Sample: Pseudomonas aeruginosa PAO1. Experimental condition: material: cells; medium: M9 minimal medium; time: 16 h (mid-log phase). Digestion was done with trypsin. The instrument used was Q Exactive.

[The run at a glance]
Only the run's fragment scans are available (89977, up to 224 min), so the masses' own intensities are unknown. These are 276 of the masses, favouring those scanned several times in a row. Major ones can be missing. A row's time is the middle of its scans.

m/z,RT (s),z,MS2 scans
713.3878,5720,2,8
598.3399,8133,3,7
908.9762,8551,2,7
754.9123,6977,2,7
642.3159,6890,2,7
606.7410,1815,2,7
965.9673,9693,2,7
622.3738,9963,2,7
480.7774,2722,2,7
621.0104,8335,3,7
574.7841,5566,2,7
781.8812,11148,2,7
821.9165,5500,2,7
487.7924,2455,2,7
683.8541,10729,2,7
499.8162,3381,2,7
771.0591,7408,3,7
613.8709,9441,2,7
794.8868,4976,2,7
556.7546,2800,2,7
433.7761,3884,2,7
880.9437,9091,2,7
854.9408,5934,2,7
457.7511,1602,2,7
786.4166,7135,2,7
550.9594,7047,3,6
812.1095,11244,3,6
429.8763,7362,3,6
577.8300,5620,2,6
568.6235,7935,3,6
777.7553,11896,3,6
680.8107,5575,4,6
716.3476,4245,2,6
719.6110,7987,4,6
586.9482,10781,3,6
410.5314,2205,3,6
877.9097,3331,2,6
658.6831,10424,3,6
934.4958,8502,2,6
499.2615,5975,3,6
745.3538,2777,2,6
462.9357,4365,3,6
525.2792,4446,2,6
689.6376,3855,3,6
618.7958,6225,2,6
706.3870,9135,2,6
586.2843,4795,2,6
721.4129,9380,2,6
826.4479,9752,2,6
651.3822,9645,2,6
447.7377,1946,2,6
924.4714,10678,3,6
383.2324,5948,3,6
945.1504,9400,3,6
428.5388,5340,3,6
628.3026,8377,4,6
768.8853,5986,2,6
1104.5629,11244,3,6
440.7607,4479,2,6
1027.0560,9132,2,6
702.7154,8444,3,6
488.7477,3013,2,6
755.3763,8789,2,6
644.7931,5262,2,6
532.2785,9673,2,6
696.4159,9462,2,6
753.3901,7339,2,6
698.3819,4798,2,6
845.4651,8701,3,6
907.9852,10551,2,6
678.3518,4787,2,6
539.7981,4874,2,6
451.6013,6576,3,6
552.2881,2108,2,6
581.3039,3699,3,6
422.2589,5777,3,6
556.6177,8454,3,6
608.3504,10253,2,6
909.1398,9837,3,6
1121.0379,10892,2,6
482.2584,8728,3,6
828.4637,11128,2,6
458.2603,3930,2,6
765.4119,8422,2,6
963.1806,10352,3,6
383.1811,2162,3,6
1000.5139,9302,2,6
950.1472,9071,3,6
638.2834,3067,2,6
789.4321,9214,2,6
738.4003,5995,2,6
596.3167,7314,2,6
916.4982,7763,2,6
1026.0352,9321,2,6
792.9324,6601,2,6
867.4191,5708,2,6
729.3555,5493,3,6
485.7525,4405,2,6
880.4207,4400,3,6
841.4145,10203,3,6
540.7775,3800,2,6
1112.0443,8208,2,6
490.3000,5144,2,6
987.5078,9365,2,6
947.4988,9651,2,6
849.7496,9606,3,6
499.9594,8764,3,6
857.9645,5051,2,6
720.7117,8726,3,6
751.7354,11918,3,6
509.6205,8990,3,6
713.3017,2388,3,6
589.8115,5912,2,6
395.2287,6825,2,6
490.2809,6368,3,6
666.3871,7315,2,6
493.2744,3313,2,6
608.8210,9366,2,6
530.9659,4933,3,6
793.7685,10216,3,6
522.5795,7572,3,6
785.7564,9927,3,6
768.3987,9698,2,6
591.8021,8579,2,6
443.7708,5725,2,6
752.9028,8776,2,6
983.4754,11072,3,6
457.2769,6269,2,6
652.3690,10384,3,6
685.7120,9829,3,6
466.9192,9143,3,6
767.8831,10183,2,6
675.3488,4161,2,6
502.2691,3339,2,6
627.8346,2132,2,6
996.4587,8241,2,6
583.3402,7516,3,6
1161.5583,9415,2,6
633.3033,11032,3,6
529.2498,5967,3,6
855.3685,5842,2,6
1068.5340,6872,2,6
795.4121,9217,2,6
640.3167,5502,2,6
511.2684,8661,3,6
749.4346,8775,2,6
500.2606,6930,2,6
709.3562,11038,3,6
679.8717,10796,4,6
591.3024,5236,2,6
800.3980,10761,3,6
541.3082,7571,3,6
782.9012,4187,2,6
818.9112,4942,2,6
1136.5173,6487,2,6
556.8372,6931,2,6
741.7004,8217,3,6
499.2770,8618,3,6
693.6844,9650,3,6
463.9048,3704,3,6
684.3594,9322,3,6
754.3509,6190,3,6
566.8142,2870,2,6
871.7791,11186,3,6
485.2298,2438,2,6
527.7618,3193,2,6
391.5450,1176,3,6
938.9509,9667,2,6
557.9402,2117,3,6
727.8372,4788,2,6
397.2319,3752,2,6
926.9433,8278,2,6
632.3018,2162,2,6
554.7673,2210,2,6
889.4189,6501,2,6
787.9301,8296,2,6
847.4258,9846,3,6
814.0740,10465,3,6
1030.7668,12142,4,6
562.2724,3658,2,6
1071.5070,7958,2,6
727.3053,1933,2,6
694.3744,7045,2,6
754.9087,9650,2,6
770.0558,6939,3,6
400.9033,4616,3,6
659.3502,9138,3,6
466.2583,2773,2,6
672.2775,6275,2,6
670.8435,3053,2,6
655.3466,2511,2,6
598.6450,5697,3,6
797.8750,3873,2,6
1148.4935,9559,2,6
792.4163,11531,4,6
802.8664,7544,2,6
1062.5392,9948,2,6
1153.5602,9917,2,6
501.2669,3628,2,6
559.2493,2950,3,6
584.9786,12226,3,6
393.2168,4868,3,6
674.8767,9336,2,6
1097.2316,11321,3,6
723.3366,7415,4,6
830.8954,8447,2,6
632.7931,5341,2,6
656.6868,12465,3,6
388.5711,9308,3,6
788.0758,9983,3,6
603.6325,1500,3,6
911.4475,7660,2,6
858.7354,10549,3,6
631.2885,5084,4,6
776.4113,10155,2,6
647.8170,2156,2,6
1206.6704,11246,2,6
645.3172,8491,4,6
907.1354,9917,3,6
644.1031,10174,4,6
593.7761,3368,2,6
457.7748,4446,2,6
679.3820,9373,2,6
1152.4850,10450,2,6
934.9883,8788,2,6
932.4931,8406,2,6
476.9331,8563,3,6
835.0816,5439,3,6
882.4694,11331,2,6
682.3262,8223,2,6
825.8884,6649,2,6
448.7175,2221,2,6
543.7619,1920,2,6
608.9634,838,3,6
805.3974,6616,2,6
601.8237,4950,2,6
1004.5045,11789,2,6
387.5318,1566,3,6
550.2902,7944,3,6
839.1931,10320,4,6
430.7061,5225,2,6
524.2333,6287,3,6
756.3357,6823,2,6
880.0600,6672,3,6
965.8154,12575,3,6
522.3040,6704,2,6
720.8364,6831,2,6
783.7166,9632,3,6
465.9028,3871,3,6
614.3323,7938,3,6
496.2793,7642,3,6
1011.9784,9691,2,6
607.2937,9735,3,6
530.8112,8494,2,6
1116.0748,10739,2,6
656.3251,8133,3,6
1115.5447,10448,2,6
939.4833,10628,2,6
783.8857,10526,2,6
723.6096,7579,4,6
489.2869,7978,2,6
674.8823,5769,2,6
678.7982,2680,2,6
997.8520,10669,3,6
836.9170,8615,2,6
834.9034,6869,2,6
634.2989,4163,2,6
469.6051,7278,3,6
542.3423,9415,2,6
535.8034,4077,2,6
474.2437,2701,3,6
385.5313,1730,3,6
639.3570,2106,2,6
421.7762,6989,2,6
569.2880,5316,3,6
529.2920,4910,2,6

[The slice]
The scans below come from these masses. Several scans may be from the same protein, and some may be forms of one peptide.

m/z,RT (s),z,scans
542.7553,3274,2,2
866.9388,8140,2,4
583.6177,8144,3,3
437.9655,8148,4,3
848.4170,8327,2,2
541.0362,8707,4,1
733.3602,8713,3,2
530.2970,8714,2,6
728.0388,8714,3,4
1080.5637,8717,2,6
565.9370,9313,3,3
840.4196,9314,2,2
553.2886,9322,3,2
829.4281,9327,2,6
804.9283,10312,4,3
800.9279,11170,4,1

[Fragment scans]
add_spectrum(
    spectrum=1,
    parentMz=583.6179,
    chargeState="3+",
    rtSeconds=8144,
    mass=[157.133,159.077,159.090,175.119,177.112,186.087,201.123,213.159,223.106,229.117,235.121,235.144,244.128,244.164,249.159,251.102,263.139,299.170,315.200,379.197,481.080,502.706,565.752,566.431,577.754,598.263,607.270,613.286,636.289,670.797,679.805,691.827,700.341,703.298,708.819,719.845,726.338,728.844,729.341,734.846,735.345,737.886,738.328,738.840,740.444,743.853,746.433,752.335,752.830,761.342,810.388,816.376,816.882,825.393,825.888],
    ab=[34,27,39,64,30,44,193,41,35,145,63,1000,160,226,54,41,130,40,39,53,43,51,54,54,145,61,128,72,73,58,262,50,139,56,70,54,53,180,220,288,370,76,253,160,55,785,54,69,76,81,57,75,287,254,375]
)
Identified fragments: nothing assigned
First choice: no confident match

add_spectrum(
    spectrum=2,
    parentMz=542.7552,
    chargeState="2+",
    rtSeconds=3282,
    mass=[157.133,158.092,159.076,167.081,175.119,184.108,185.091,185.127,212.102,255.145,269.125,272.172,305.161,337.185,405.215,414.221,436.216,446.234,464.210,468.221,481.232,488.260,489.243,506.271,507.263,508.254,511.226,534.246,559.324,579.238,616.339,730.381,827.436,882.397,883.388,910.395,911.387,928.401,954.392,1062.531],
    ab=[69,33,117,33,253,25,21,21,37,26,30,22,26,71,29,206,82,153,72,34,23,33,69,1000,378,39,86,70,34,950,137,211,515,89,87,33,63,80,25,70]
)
Identified fragments: 175.119: y1 +R; 506.271: y4 +PSF; 185.127: b2 +LA; 464.210: b4 +QE[Cation:Na]; 579.238: b5 +D; 910.395: b8 +PSF; 158.092: y1-NH3; 305.161: y2-NH3; 488.260: y4-H2O; 489.243: y4-NH3; 954.392: y8-NH3; 157.133: a2; 436.216: a4; 882.397: a8; 534.246: p-NH3 2+; 167.081: int PS-H2O; 185.091: int PS
First choice: LAQEDPSFR and a sodium ion in place of a proton (+21.982 Da), position not fixed by the fragments
Estimated confidence: probable
From: Elongation factor G 1 (fusA, Q9HWD2) (or a close relative)

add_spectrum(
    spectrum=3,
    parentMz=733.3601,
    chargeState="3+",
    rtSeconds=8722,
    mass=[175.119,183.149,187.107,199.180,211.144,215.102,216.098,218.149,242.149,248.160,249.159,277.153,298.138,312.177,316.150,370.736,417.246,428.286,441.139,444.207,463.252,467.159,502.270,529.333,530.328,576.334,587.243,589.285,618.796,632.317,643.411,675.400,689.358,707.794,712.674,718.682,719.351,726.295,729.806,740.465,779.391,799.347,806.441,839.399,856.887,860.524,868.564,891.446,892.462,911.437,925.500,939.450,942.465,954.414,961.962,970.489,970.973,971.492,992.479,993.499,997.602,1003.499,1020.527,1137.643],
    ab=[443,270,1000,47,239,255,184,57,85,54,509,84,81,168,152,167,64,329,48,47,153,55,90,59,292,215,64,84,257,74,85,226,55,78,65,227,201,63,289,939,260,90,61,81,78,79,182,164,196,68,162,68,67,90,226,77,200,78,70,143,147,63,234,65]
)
Identified fragments: 175.119: y1 +R; 417.246: y3 +LE; 530.328: y4 +I; 643.411: y5 +I; 740.465: y6 +P; 370.736: y6 2+; 868.564: y7 +K; 997.602: y8 +E; 891.446: y15 2+; 992.479: y17 2+ +TT; 215.102: b2 +DV; 316.150: b3 +T; 729.806: b13 2+; 298.138: b3-H2O; 939.450: b17-NH3 2+; 187.107: a2; 183.149: int PI-CO; 211.144: int PI
First choice: DVTTGDTLC[Carbamidomethyl]SIEKPIILER with a calcium ion in place of two protons (+37.947 Da); the site is not settled
Estimated confidence: probable
From: Elongation factor G 1 (fusA, Q9HWD2)

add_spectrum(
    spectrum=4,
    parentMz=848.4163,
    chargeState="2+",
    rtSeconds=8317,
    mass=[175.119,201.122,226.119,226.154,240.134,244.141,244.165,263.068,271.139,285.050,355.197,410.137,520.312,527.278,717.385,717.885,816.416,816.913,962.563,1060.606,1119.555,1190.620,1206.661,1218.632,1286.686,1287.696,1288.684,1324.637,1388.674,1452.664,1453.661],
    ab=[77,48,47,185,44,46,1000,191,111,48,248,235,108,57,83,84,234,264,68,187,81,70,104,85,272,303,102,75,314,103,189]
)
Identified fragments: 244.165: y2 +PK; 1060.606: y10; 1286.686: y12 +PE; 717.385: y13 2+ +F; 263.068: b2 +M[Oxidation]D; 410.137: b3 +F; 1452.664: b13; 226.154: y2-H2O; 1388.674: b13-CH4SO; 816.416: p-CH4SO 2+; 201.122: int IS; 717.885: y13 2+ iso1; 816.913: p-CH4SO 2+ iso1; 1287.696: y12 iso1
First choice: M[Oxidation]DFPEPVISVAVEPK + a sodium ion in place of a proton (+21.982 Da) (site open)
Estimated confidence: possible
From: Elongation factor G 1 (fusA, Q9HWD2), if the peptide is right

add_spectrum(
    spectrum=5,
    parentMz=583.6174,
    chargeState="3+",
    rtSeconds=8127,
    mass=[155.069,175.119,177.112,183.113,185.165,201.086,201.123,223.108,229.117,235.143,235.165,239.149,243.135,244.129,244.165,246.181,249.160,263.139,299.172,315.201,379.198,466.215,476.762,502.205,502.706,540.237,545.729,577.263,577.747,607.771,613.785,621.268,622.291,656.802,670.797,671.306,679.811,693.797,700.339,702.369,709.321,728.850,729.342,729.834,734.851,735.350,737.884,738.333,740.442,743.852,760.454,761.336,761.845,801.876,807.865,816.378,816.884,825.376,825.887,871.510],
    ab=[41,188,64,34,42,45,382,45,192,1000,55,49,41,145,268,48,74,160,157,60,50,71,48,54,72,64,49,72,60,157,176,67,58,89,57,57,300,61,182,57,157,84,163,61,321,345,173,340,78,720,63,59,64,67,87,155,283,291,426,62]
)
Identified fragments: nothing assigned
First choice: no reliable match

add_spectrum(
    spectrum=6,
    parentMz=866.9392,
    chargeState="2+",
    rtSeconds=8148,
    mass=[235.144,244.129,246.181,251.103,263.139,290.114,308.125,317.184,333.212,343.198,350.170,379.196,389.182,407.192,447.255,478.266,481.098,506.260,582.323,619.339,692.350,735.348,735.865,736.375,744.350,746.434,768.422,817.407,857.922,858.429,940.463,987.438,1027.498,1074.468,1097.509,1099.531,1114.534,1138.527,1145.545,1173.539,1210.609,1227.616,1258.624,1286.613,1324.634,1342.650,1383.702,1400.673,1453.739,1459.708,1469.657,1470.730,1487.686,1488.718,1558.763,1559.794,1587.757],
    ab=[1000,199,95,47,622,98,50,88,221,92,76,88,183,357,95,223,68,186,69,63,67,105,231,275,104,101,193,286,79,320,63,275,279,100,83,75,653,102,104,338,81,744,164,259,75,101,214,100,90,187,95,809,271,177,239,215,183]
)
Identified fragments: 246.181: y2 +VK; 333.212: y3 +S; 447.255: y4 +N; 746.434: y7 +SVL; 940.463: y9 +GD[Cation:Na]; 1027.498: y10 +S; 1114.534: y11 +S; 1227.616: y12 +L; 1383.702: y14 +GV; 692.350: y14 2+; 1470.730: y15 +S; 735.865: y15 2+; 817.407: y16 2+ +Y; 263.139: b2 +VY; 350.170: b3 +S; 407.192: b4 +G; 506.260: b5 +V; 619.339: b6 +L; 987.438: b10; 1074.468: b11 +S; 1173.539: b12 +V; 1286.613: b13 +L; 1400.673: b14 +N; 1487.686: b15 +S; 1097.509: y11-NH3; 389.182: b4-H2O; 235.144: a2; 379.196: a4; 478.266: a5; 1145.545: a12; 1258.624: a13; 1459.708: a15; 857.922: p-H2O 2+; 858.429: p-NH3 2+; 244.129: int SGV; 251.103: int YS; 290.114: int YSG-H2O; 308.125: int YSG
First choice: VYSGVLSSGDSVLNSVK plus a sodium ion in place of a proton (+21.982 Da), site not determined
Estimated confidence: probable
From: Elongation factor G 1 (fusA, Q9HWD2)

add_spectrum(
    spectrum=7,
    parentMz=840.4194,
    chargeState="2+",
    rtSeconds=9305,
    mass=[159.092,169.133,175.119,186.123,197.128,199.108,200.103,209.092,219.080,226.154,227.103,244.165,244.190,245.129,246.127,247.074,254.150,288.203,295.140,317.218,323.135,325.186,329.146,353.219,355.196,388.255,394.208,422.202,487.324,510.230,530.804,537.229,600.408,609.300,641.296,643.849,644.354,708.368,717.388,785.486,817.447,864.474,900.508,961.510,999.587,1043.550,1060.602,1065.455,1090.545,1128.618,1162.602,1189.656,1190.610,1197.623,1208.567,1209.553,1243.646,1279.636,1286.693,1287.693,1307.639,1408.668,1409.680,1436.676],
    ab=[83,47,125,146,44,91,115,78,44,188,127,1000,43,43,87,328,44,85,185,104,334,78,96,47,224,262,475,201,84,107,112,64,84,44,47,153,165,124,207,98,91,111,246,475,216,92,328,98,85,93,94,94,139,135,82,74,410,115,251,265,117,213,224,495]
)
Identified fragments: nothing assigned
First choice: unknown

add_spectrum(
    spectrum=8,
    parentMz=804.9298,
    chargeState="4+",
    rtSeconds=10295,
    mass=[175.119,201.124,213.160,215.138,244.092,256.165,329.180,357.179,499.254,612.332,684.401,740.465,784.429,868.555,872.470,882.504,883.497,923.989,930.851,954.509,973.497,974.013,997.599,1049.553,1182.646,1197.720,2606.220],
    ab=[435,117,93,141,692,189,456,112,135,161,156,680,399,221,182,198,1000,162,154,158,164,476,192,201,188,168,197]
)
Against scan 3, the neutral mass is about 1018.63 Da heavier. Shared peaks include that scan's y1, y6, y7 and y8.
Identified fragments: 175.119: y1 +R; 740.465: y6; 868.555: y7 +K; 997.599: y8 +E; 1197.720: y10 +SI; 872.470: y15 2+; 244.092: b3 +AGD; 357.179: b4 +I; 499.254: b6 +AA; 612.332: b7 +L; 329.180: a4; 201.124: int VT; 215.138: int TL; 256.165: int IAA
First choice: AGDIAALIGM[Oxidation]KDVTTGDTLC[Carbamidomethyl]SIEKPIILER
Estimated confidence: probable
From: Elongation factor G 1 (fusA, Q9HWD2)

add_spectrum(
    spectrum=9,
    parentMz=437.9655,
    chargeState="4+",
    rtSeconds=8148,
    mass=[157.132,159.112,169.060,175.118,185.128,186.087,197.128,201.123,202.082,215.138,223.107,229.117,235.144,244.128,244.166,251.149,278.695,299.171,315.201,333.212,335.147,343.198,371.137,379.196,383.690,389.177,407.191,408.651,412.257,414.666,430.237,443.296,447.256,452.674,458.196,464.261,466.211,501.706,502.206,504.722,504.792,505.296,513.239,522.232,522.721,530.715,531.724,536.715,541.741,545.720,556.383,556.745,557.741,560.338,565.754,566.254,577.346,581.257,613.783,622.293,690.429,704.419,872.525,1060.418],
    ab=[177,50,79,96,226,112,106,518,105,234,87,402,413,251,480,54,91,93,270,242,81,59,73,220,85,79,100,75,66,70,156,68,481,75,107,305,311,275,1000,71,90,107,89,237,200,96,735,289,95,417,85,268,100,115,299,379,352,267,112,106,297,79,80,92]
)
Identified fragments: 333.212: y3 +SVK; 447.256: y4 +N; 560.338: y5 +L; 522.232: y10 2+; 565.754: y11 2+ +S; 622.293: y12 2+ +L; 407.191: b4; 315.201: y3-H2O; 556.745: y11-H2O 2+; 613.783: y12-NH3 2+; 389.177: b4-H2O; 235.144: a2; 379.196: a4; 244.128: int SGV; 566.254: y11 2+ iso1
First choice: VYSGVLSSGDSVLNSVK, carrying a calcium ion in place of two protons (+37.947 Da) at an undetermined site
Estimated confidence: possible
From: Elongation factor G 1 (fusA, Q9HWD2), if the peptide is right

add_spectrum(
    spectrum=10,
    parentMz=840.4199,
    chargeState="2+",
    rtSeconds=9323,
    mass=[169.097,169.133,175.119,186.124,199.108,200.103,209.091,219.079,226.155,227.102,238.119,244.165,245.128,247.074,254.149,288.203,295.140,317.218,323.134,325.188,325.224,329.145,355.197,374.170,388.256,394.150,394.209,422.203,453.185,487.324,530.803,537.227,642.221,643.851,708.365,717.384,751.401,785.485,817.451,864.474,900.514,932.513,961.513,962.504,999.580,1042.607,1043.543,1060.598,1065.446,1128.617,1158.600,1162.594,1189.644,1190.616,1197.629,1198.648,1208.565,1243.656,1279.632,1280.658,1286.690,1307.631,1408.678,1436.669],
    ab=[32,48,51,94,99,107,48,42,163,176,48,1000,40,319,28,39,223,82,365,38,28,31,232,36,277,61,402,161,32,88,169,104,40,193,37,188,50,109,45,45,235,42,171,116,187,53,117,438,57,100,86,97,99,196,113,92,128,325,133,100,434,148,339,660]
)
Identified fragments: nothing assigned
First choice: unidentified

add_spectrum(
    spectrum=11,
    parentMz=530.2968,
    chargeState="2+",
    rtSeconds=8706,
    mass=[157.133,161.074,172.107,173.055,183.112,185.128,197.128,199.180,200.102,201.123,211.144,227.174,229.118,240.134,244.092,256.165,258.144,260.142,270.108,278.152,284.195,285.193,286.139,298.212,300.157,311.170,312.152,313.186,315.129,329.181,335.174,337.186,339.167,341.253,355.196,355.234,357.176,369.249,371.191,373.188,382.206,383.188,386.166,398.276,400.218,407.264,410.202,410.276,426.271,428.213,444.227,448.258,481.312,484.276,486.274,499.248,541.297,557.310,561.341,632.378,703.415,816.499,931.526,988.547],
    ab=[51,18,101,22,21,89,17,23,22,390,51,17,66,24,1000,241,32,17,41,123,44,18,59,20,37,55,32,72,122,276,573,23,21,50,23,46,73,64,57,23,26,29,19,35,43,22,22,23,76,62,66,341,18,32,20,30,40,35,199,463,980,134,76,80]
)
Relative to scan 8, the neutral mass is about 2157.11 Da lighter. Recurring here: scan 8's b3, b4 and b6.
Identified fragments: 278.152: y2 +MK; 335.174: y3 +G; 448.258: y4 +I; 561.341: y5 +L; 632.378: y6 +A; 703.415: y7 +A; 816.499: y8 +I; 931.526: y9 +D; 988.547: y10 +G; 244.092: b3 +AGD; 357.176: b4 +I; 428.213: b5 +A; 499.248: b6 +A; 260.142: y2-H2O; 339.167: b4-H2O; 410.202: b5-H2O; 329.181: a4; 400.218: a5; 157.133: int IA-CO; 173.055: int GD; 185.128: int IA; 199.180: int LI-CO; 201.123: int DI-CO; 227.174: int LI; 229.118: int DI; 256.165: int IAA; 284.195: int LIG; 286.139: int GDI; 298.212: int ALI; 300.157: int DIA; 355.234: int ALIG; 369.249: int IAAL; 371.191: int DIAA
First choice: AGDIAALIGMK
Estimated confidence: confident
From: Elongation factor G 1 (fusA, Q9HWD2) (or a close relative)

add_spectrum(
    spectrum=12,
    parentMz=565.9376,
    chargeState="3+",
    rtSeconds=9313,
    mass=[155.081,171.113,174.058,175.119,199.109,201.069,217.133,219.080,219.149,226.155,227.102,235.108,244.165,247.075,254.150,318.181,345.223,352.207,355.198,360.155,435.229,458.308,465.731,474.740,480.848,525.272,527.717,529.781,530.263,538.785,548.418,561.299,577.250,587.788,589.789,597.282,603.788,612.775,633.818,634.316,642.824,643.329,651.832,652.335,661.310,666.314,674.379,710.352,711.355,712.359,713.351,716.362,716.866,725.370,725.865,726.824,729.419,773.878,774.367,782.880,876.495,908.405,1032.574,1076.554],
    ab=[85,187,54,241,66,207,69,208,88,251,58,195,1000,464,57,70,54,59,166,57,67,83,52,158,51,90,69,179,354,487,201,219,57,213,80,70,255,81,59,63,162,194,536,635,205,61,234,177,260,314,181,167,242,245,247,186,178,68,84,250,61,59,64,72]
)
Identified fragments: nothing assigned
First choice: unknown

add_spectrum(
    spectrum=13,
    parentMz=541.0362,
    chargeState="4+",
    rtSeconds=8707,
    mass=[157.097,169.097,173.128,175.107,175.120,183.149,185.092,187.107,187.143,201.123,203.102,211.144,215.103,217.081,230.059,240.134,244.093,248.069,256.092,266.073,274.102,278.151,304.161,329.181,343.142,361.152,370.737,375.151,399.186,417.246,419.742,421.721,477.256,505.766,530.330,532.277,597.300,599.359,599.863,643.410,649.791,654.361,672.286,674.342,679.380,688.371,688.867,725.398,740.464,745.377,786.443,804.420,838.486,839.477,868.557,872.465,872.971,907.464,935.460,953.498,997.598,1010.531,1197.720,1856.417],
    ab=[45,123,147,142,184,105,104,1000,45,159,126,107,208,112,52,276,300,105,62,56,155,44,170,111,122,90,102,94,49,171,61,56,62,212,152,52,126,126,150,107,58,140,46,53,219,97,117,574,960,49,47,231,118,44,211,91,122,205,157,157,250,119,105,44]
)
Identified fragments: 175.120: y1 +R; 304.161: y2 +E; 417.246: y3 +L; 530.330: y4 +I; 643.410: y5 +I; 740.464: y6 +P; 370.737: y6 2+; 868.557: y7 +K; 997.598: y8 +E; 1197.720: y10 +SI; 599.359: y10 2+; 679.380: y11 2+ +C[Carbamidomethyl]; 786.443: y13 2+ +TL; 872.465: y15 2+ +GD; 215.103: b2 +DV; 399.186: b4-H2O; 672.286: b7-H2O; 187.107: a2; 173.128: int VT-CO; 175.107: int TT-CO; 183.149: int PI-CO; 185.092: int TT-H2O; 201.123: int VT; 203.102: int TT; 211.144: int PI; 217.081: int DT; 230.059: int C[Carbamidomethyl]S-H2O; 248.069: int C[Carbamidomethyl]S; 256.092: int TGD-H2O; 274.102: int TGD; 343.142: int LC[Carbamidomethyl]S-H2O; 361.152: int LC[Carbamidomethyl]S; 375.151: int TTGD; 599.863: y10 2+ iso1; 872.971: y15 2+ iso1
First choice: DVTTGDTLC[Carbamidomethyl]SIEKPIILER with an M+1 precursor
Estimated confidence: confident
From: Elongation factor G 1 (fusA, Q9HWD2)

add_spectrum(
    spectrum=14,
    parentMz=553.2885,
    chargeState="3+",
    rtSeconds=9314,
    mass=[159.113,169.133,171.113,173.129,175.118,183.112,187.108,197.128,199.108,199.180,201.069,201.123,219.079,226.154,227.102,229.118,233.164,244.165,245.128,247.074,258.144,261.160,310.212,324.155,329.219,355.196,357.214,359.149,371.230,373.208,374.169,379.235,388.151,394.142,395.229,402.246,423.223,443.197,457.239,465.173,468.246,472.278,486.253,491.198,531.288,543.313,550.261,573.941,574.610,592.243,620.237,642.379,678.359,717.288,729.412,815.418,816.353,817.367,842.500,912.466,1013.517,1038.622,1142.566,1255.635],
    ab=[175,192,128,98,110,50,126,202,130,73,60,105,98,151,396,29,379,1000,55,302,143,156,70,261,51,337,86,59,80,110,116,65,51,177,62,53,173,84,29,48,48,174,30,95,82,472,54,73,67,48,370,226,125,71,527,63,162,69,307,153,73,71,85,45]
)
Identified fragments: 244.165: y2 +PK; 373.208: y3 +E; 187.108: y3 2+; 472.278: y4 +V; 543.313: y5 +A; 642.379: y6 +V; 729.412: y7 +S; 842.500: y8 +I; 1038.622: y10 +PV; 247.074: b2 +MD; 394.142: b3 +F; 491.198: b4 +P; 620.237: b5 +E; 717.288: b6 +P; 816.353: b7 +V; 226.154: y2-H2O; 355.196: y3-H2O; 219.079: a2; 592.243: a5; 169.133: int PV-CO; 171.113: int VA; 173.129: int IS-CO; 183.112: int IS-H2O; 197.128: int PV; 199.108: int PE-CO; 201.123: int IS; 227.102: int PE; 229.118: int VE; 245.128: int FP; 258.144: int SVA; 310.212: int PVI; 324.155: int PEP; 357.214: int SVAV; 371.230: int ISVA; 374.169: int FPE; 423.223: int PEPV
First choice: MDFPEPVISVAVEPK
Estimated confidence: confident
From: Elongation factor G 1 (fusA, Q9HWD2)
Apparently also in the isolation window: IFILPDDHLETPHFEVQR, 4+, precursor 552.29. Ions: 175.118: y1; 261.160: b2; 402.246: y3; 531.288: y4; 678.359: y5; 815.418: y6; 912.466: y7; 1013.517: y8; 1255.635: y10

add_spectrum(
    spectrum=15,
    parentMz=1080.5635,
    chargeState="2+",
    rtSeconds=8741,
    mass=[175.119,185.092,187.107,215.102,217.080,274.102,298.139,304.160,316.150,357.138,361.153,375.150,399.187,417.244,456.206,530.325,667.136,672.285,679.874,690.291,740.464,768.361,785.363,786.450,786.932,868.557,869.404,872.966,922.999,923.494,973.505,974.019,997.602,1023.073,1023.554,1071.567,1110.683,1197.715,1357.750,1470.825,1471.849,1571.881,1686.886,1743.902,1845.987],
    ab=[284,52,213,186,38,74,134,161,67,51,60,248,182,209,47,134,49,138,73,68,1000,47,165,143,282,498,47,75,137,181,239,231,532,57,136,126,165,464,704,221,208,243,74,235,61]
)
Against scan 3, this peptide measures about 37.95 Da lighter. Recurring here: scan 3's b2, b3, y1, y3, y4, y6, y7 and y8. Moved by the same mass, divided by the ion's charge: that scan's y17 2+ to 973.505.
Identified fragments: 175.119: y1 +R; 304.160: y2 +E; 417.244: y3 +L; 530.325: y4 +I; 740.464: y6 +PI; 868.557: y7 +K; 997.602: y8 +E; 1110.683: y9 +I; 1197.715: y10 +S; 1357.750: y11 +C[Carbamidomethyl]; 1470.825: y12 +L; 1571.881: y13 +T; 786.450: y13 2+; 1686.886: y14 +D; 922.999: y16 2+ +TG; 973.505: y17 2+ +T; 215.102: b2 +DV; 316.150: b3 +T; 690.291: b7; 298.139: b3-H2O; 399.187: b4-H2O; 456.206: b5-H2O; 672.285: b7-H2O; 785.363: b8-H2O; 187.107: a2; 1071.567: p-H2O 2+; 217.080: int DT; 274.102: int TGD; 361.153: int LC[Carbamidomethyl]S; 375.150: int TTGD; 923.494: y16 2+ iso1
First choice: DVTTGDTLC[Carbamidomethyl]SIEKPIILER
Estimated confidence: confident
From: Elongation factor G 1 (fusA, Q9HWD2)

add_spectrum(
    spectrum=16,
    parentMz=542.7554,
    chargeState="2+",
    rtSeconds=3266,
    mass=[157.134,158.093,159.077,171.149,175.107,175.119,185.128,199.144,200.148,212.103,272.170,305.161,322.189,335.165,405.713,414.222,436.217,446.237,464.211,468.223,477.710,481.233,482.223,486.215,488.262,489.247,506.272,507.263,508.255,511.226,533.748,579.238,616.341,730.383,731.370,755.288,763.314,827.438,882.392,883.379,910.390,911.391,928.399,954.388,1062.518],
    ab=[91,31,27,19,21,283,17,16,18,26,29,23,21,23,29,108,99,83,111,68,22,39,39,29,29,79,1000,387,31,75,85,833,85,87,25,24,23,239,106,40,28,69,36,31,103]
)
Same precursor as scan 2 and at about the same time. The peaks in common include scan 2's b2, b4, b5, b8, y1 and y4.
Identified fragments: 175.119: y1 +R; 322.189: y2 +F; 506.272: y4 +PS; 486.215: y8 2+; 185.128: b2 +LA; 464.211: b4 +QE[Cation:Na]; 579.238: b5 +D; 910.390: b8 +PSF; 158.093: y1-NH3; 305.161: y2-NH3; 488.262: y4-H2O; 489.247: y4-NH3; 954.388: y8-NH3; 157.134: a2; 436.217: a4; 882.392: a8; 533.748: p-H2O 2+
First choice: LAQEDPSFR with a sodium ion in place of a proton (+21.982 Da) (unlocalised)
Estimated confidence: probable
From: Elongation factor G 1 (fusA, Q9HWD2) (or a close relative)

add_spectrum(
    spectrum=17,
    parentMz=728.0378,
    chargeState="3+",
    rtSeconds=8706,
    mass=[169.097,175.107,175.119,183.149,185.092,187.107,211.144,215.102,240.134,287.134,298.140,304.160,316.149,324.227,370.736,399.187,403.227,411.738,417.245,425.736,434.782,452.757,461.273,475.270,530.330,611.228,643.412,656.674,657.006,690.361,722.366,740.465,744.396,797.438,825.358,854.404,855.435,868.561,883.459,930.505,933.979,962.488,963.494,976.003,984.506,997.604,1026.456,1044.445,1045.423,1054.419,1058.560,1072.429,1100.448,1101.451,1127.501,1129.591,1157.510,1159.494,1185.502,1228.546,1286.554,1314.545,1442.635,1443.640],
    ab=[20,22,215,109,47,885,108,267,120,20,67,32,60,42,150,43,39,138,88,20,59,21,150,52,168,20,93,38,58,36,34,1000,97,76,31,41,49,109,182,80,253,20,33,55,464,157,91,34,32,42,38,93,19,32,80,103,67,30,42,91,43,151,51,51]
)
Against scan 15, the neutral mass is about 21.98 Da heavier. Shared peaks include that scan's b3, y1, y2, y3, y4, y6, y7 and y8. Moved by the same mass, divided by the ion's charge: that scan's y16 2+ to 933.979, y17 2+ to 984.506.
Identified fragments: 175.119: y1 +R; 304.160: y2 +E; 417.245: y3 +L; 530.330: y4 +I; 643.412: y5 +I; 740.465: y6 +P; 370.736: y6 2+; 868.561: y7 +K; 434.782: y7 2+; 997.604: y8 +E; 883.459: y15 2+; 933.979: y16 2+ +T; 984.506: y17 2+ +T; 656.674: y17 3+; 215.102: b2 +DV; 316.149: b3 +T; 611.228: b6 +TGD[Cation:Na]; 825.358: b8 +TL; 1072.429: b10 +C[Carbamidomethyl]S; 1185.502: b11 +I; 1314.545: b12 +E; 1442.635: b13 +K; 287.134: y2-NH3; 298.140: b3-H2O; 399.187: b4-H2O; 1054.419: b10-H2O; 187.107: a2; 1157.510: a11; 1286.554: a12; 722.366: p-NH3 3+; 183.149: int PI-CO; 211.144: int PI; 324.227: int PII; 657.006: y17 3+ iso1; 1443.640: b13 iso1
First choice: DVTTGDTLC[Carbamidomethyl]SIEKPIILER with a sodium ion in place of a proton (+21.982 Da); the site is not settled
Estimated confidence: probable
From: Elongation factor G 1 (fusA, Q9HWD2)

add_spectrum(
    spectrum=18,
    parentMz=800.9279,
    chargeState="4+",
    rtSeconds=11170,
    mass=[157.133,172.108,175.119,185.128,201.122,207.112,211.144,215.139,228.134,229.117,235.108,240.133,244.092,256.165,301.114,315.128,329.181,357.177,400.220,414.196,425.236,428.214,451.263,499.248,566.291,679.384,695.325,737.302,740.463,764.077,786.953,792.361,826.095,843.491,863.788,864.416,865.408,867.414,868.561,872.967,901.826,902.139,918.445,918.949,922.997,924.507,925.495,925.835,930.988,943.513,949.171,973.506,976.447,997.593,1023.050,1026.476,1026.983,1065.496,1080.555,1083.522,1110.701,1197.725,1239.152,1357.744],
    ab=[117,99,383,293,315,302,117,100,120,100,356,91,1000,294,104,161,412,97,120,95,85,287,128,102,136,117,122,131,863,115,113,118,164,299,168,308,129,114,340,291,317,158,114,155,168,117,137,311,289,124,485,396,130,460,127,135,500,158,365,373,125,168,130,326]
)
Relative to scan 8, this peptide measures about 16.01 Da lighter. The peaks in common include that scan's b3, b4, b6, y1, y6, y7, y8 and y10.
Identified fragments: 175.119: y1 +R; 740.463: y6; 868.561: y7 +K; 997.593: y8 +E; 1110.701: y9 +I; 1197.725: y10 +S; 1357.744: y11 +C[Carbamidomethyl]; 679.384: y11 2+; 922.997: y16 2+; 973.506: y17 2+ +T; 1023.050: y18 2+ +V; 1080.555: y19 2+ +D; 826.095: y22 3+ +GMK; 863.788: y23 3+ +I; 244.092: b3 +AGD; 357.177: b4 +I; 428.214: b5 +A; 499.248: b6 +A; 400.220: y3-NH3; 329.181: a4; 256.165: int IAA
First choice: AGDIAALIGMKDVTTGDTLC[Carbamidomethyl]SIEKPIILER
Estimated confidence: confident
From: Elongation factor G 1 (fusA, Q9HWD2)

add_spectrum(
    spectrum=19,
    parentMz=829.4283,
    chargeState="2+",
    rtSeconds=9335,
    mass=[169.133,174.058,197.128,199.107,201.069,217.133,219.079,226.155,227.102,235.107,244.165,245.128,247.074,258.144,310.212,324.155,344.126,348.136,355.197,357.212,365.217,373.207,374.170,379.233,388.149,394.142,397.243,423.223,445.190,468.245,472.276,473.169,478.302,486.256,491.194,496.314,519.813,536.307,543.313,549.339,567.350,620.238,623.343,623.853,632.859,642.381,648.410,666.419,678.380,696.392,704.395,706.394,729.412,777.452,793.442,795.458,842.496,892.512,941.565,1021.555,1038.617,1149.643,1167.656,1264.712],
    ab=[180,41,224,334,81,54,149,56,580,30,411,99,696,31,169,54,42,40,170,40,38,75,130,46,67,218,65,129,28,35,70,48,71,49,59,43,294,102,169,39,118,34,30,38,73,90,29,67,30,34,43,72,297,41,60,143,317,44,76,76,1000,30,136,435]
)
Same neutral mass as scan 14, in a different charge state and at about the same time. The peaks in common include that scan's y2, y3, y4, y5, y6, y7, y8 and y10.
Identified fragments: 244.165: y2 +PK; 373.207: y3 +E; 472.276: y4 +V; 543.313: y5 +A; 642.381: y6 +V; 729.412: y7 +S; 842.496: y8 +I; 941.565: y9 +V; 1038.617: y10 +P; 519.813: y10 2+; 1167.656: y11 +E; 1264.712: y12 +P; 632.859: y12 2+; 706.394: y13 2+ +F; 247.074: b2 +MD; 394.142: b3 +F; 491.194: b4 +P; 620.238: b5 +E; 226.155: y2-H2O; 355.197: y3-H2O; 1149.643: y11-H2O; 623.853: y12-H2O 2+; 219.079: a2; 169.133: int PV-CO; 197.128: int PV; 199.107: int PE-CO; 217.133: int FP-CO; 227.102: int PE; 245.128: int FP; 258.144: int SVA; 310.212: int PVI; 324.155: int PEP; 357.212: int SVAV; 374.170: int FPE; 397.243: int PVIS; 423.223: int PEPV; 496.314: int PVISV; 536.307: int PEPVI; 567.350: int PVISVA; 623.343: int PEPVIS
First choice: MDFPEPVISVAVEPK
Estimated confidence: confident
From: Elongation factor G 1 (fusA, Q9HWD2)

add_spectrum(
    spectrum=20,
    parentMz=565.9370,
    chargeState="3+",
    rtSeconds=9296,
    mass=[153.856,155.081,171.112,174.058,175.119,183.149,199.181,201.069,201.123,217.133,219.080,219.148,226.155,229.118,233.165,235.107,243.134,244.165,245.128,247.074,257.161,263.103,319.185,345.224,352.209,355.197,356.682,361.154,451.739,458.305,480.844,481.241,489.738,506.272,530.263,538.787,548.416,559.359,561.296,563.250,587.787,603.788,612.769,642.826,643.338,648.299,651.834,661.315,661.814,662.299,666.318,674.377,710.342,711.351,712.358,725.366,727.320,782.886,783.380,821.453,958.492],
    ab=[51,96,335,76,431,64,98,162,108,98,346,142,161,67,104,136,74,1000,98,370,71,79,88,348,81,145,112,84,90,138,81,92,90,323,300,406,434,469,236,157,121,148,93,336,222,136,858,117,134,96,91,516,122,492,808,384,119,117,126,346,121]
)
Identified fragments: 244.165: y2 +PK; 538.787: y10 2+; 651.834: y12 2+ +PE; 725.366: y13 2+ +F; 782.886: y14 2+ +D; 247.074: b2 +MD; 226.155: y2-H2O; 563.250: y5-H2O; 642.826: y12-H2O 2+; 219.080: a2
First choice: MDFPEPVISVAVEPK with a calcium ion in place of two protons (+37.947 Da) (unlocalised)
Estimated confidence: possible
From: Elongation factor G 1 (fusA, Q9HWD2), if the peptide is right

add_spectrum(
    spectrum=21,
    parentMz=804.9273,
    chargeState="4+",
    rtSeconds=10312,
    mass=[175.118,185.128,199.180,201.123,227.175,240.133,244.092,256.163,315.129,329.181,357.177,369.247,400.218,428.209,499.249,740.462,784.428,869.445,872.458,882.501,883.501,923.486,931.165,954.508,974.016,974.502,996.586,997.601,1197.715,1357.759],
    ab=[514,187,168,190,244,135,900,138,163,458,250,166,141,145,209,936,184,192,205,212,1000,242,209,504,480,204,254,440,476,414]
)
The same precursor as scan 8 and at about the same time. Recurring here: that scan's b3, b4, b6, y1, y6, y8, y10 and y15 2+.
Identified fragments: 175.118: y1 +R; 740.462: y6; 997.601: y8 +EK; 1197.715: y10 +SI; 1357.759: y11 +C[Carbamidomethyl]; 872.458: y15 2+; 244.092: b3 +AGD; 357.177: b4 +I; 428.209: b5 +A; 499.249: b6 +A; 400.218: y3-NH3; 329.181: a4; 185.128: int IA; 199.180: int LI-CO; 201.123: int VT; 227.175: int LI; 256.163: int IAA; 369.247: int IAAL
First choice: AGDIAALIGM[Oxidation]KDVTTGDTLC[Carbamidomethyl]SIEKPIILER
Estimated confidence: probable
From: Elongation factor G 1 (fusA, Q9HWD2)

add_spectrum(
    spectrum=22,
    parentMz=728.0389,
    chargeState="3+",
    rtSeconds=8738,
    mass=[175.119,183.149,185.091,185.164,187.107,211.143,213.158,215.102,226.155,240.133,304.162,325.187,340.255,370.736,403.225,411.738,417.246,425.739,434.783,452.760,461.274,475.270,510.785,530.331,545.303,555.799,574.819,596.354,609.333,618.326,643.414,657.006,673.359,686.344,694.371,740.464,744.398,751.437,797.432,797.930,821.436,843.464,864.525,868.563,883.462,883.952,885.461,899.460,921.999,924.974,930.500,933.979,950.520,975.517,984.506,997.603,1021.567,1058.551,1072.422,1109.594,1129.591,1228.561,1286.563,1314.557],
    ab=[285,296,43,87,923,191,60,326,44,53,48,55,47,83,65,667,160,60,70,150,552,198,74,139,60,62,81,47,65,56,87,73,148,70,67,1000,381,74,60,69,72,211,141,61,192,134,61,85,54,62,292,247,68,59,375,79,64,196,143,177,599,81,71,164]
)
Same precursor as scan 17. Shared peaks include scan 17's y6, y6 2+, y7, y7 2+, y8, y15 2+, y16 2+ and y17 2+.
Identified fragments: 175.119: y1 +R; 304.162: y2 +E; 417.246: y3 +L; 530.331: y4 +I; 643.414: y5 +I; 740.464: y6 +P; 370.736: y6 2+; 868.563: y7 +K; 434.783: y7 2+; 997.603: y8 +E; 883.462: y15 2+; 933.979: y16 2+ +T; 984.506: y17 2+ +T; 215.102: b2 +DV; 1072.422: b10; 1314.557: b12 +IE; 924.974: y16-H2O 2+; 187.107: a2; 183.149: int PI-CO; 211.143: int PI; 226.155: int KP
First choice: DVTTGDTLC[Carbamidomethyl]SIEKPIILER plus a sodium ion in place of a proton (+21.982 Da), site not determined
Estimated confidence: probable
From: Elongation factor G 1 (fusA, Q9HWD2)

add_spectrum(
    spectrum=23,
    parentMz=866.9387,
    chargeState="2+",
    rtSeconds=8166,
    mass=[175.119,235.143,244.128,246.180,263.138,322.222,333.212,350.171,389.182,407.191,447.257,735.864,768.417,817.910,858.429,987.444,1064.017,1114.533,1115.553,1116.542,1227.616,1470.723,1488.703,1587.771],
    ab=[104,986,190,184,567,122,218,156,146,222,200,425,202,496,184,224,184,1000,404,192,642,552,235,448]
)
The same precursor as scan 6 and at about the same time. The peaks in common include that scan's b10, y2, y3, y4, y11, y12, y15 and y15 2+.
Identified fragments: 246.180: y2 +VK; 333.212: y3 +S; 447.257: y4 +N; 1114.533: y11; 1227.616: y12 +L; 1470.723: y15 +SGV; 735.864: y15 2+; 263.138: b2 +VY; 350.171: b3 +S; 407.191: b4 +G; 987.444: b10; 389.182: b4-H2O; 235.143: a2; 858.429: p-NH3 2+; 244.128: int SGV
First choice: VYSGVLSSGDSVLNSVK plus a sodium ion in place of a proton (+21.982 Da), site not determined
Estimated confidence: probable
From: Elongation factor G 1 (fusA, Q9HWD2)

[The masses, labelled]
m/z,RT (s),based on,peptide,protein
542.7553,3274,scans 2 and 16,"LAQEDPSFR and a sodium ion in place of a proton (+21.982 Da), position not fixed by the fragments",fusA (or a close relative)
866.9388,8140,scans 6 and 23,"VYSGVLSSGDSVLNSVK plus a sodium ion in place of a proton (+21.982 Da), site not determined",fusA
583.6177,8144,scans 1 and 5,unknown,-
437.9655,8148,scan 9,VYSGVLSSGDSVLNSVK with a calcium ion in place of two protons (+37.947 Da) (unlocalised) (only a guess),"fusA, if the peptide is right"
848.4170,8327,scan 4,"M[Oxidation]DFPEPVISVAVEPK, carrying a sodium ion in place of a proton (+21.982 Da) at an undetermined site (only a guess)","fusA, if the peptide is right"
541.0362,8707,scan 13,DVTTGDTLC[Carbamidomethyl]SIEKPIILER with an M+1 precursor,fusA
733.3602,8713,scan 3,"DVTTGDTLC[Carbamidomethyl]SIEKPIILER, carrying a calcium ion in place of two protons (+37.947 Da) at an undetermined site",fusA
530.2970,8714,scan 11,AGDIAALIGMK,fusA (or a close relative)
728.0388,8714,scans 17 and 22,DVTTGDTLC[Carbamidomethyl]SIEKPIILER with a sodium ion in place of a proton (+21.982 Da) (unlocalised),fusA
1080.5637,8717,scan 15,DVTTGDTLC[Carbamidomethyl]SIEKPIILER,fusA
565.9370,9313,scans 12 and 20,"MDFPEPVISVAVEPK plus a calcium ion in place of two protons (+37.947 Da), site not determined (only a guess)","fusA, if the peptide is right"
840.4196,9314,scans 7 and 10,unknown,-
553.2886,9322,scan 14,MDFPEPVISVAVEPK,fusA
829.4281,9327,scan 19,MDFPEPVISVAVEPK,fusA
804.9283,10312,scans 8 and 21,AGDIAALIGM[Oxidation]KDVTTGDTLC[Carbamidomethyl]SIEKPIILER,fusA
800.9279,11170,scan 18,AGDIAALIGMKDVTTGDTLC[Carbamidomethyl]SIEKPIILER,fusA

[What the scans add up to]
- Scans 2, 3, 6, 8, 11, 13, 14, 15, 16, 17, 18, 19, 21, 22 and 23: 6 peptides of Elongation factor G 1 (fusA, Q9HWD2). These scans cover residues 338-354, 379-423 and 438-446 of its 706 residues. 2 of the peptides could also come from a close relative. Scans 4, 9 and 20 may belong here too.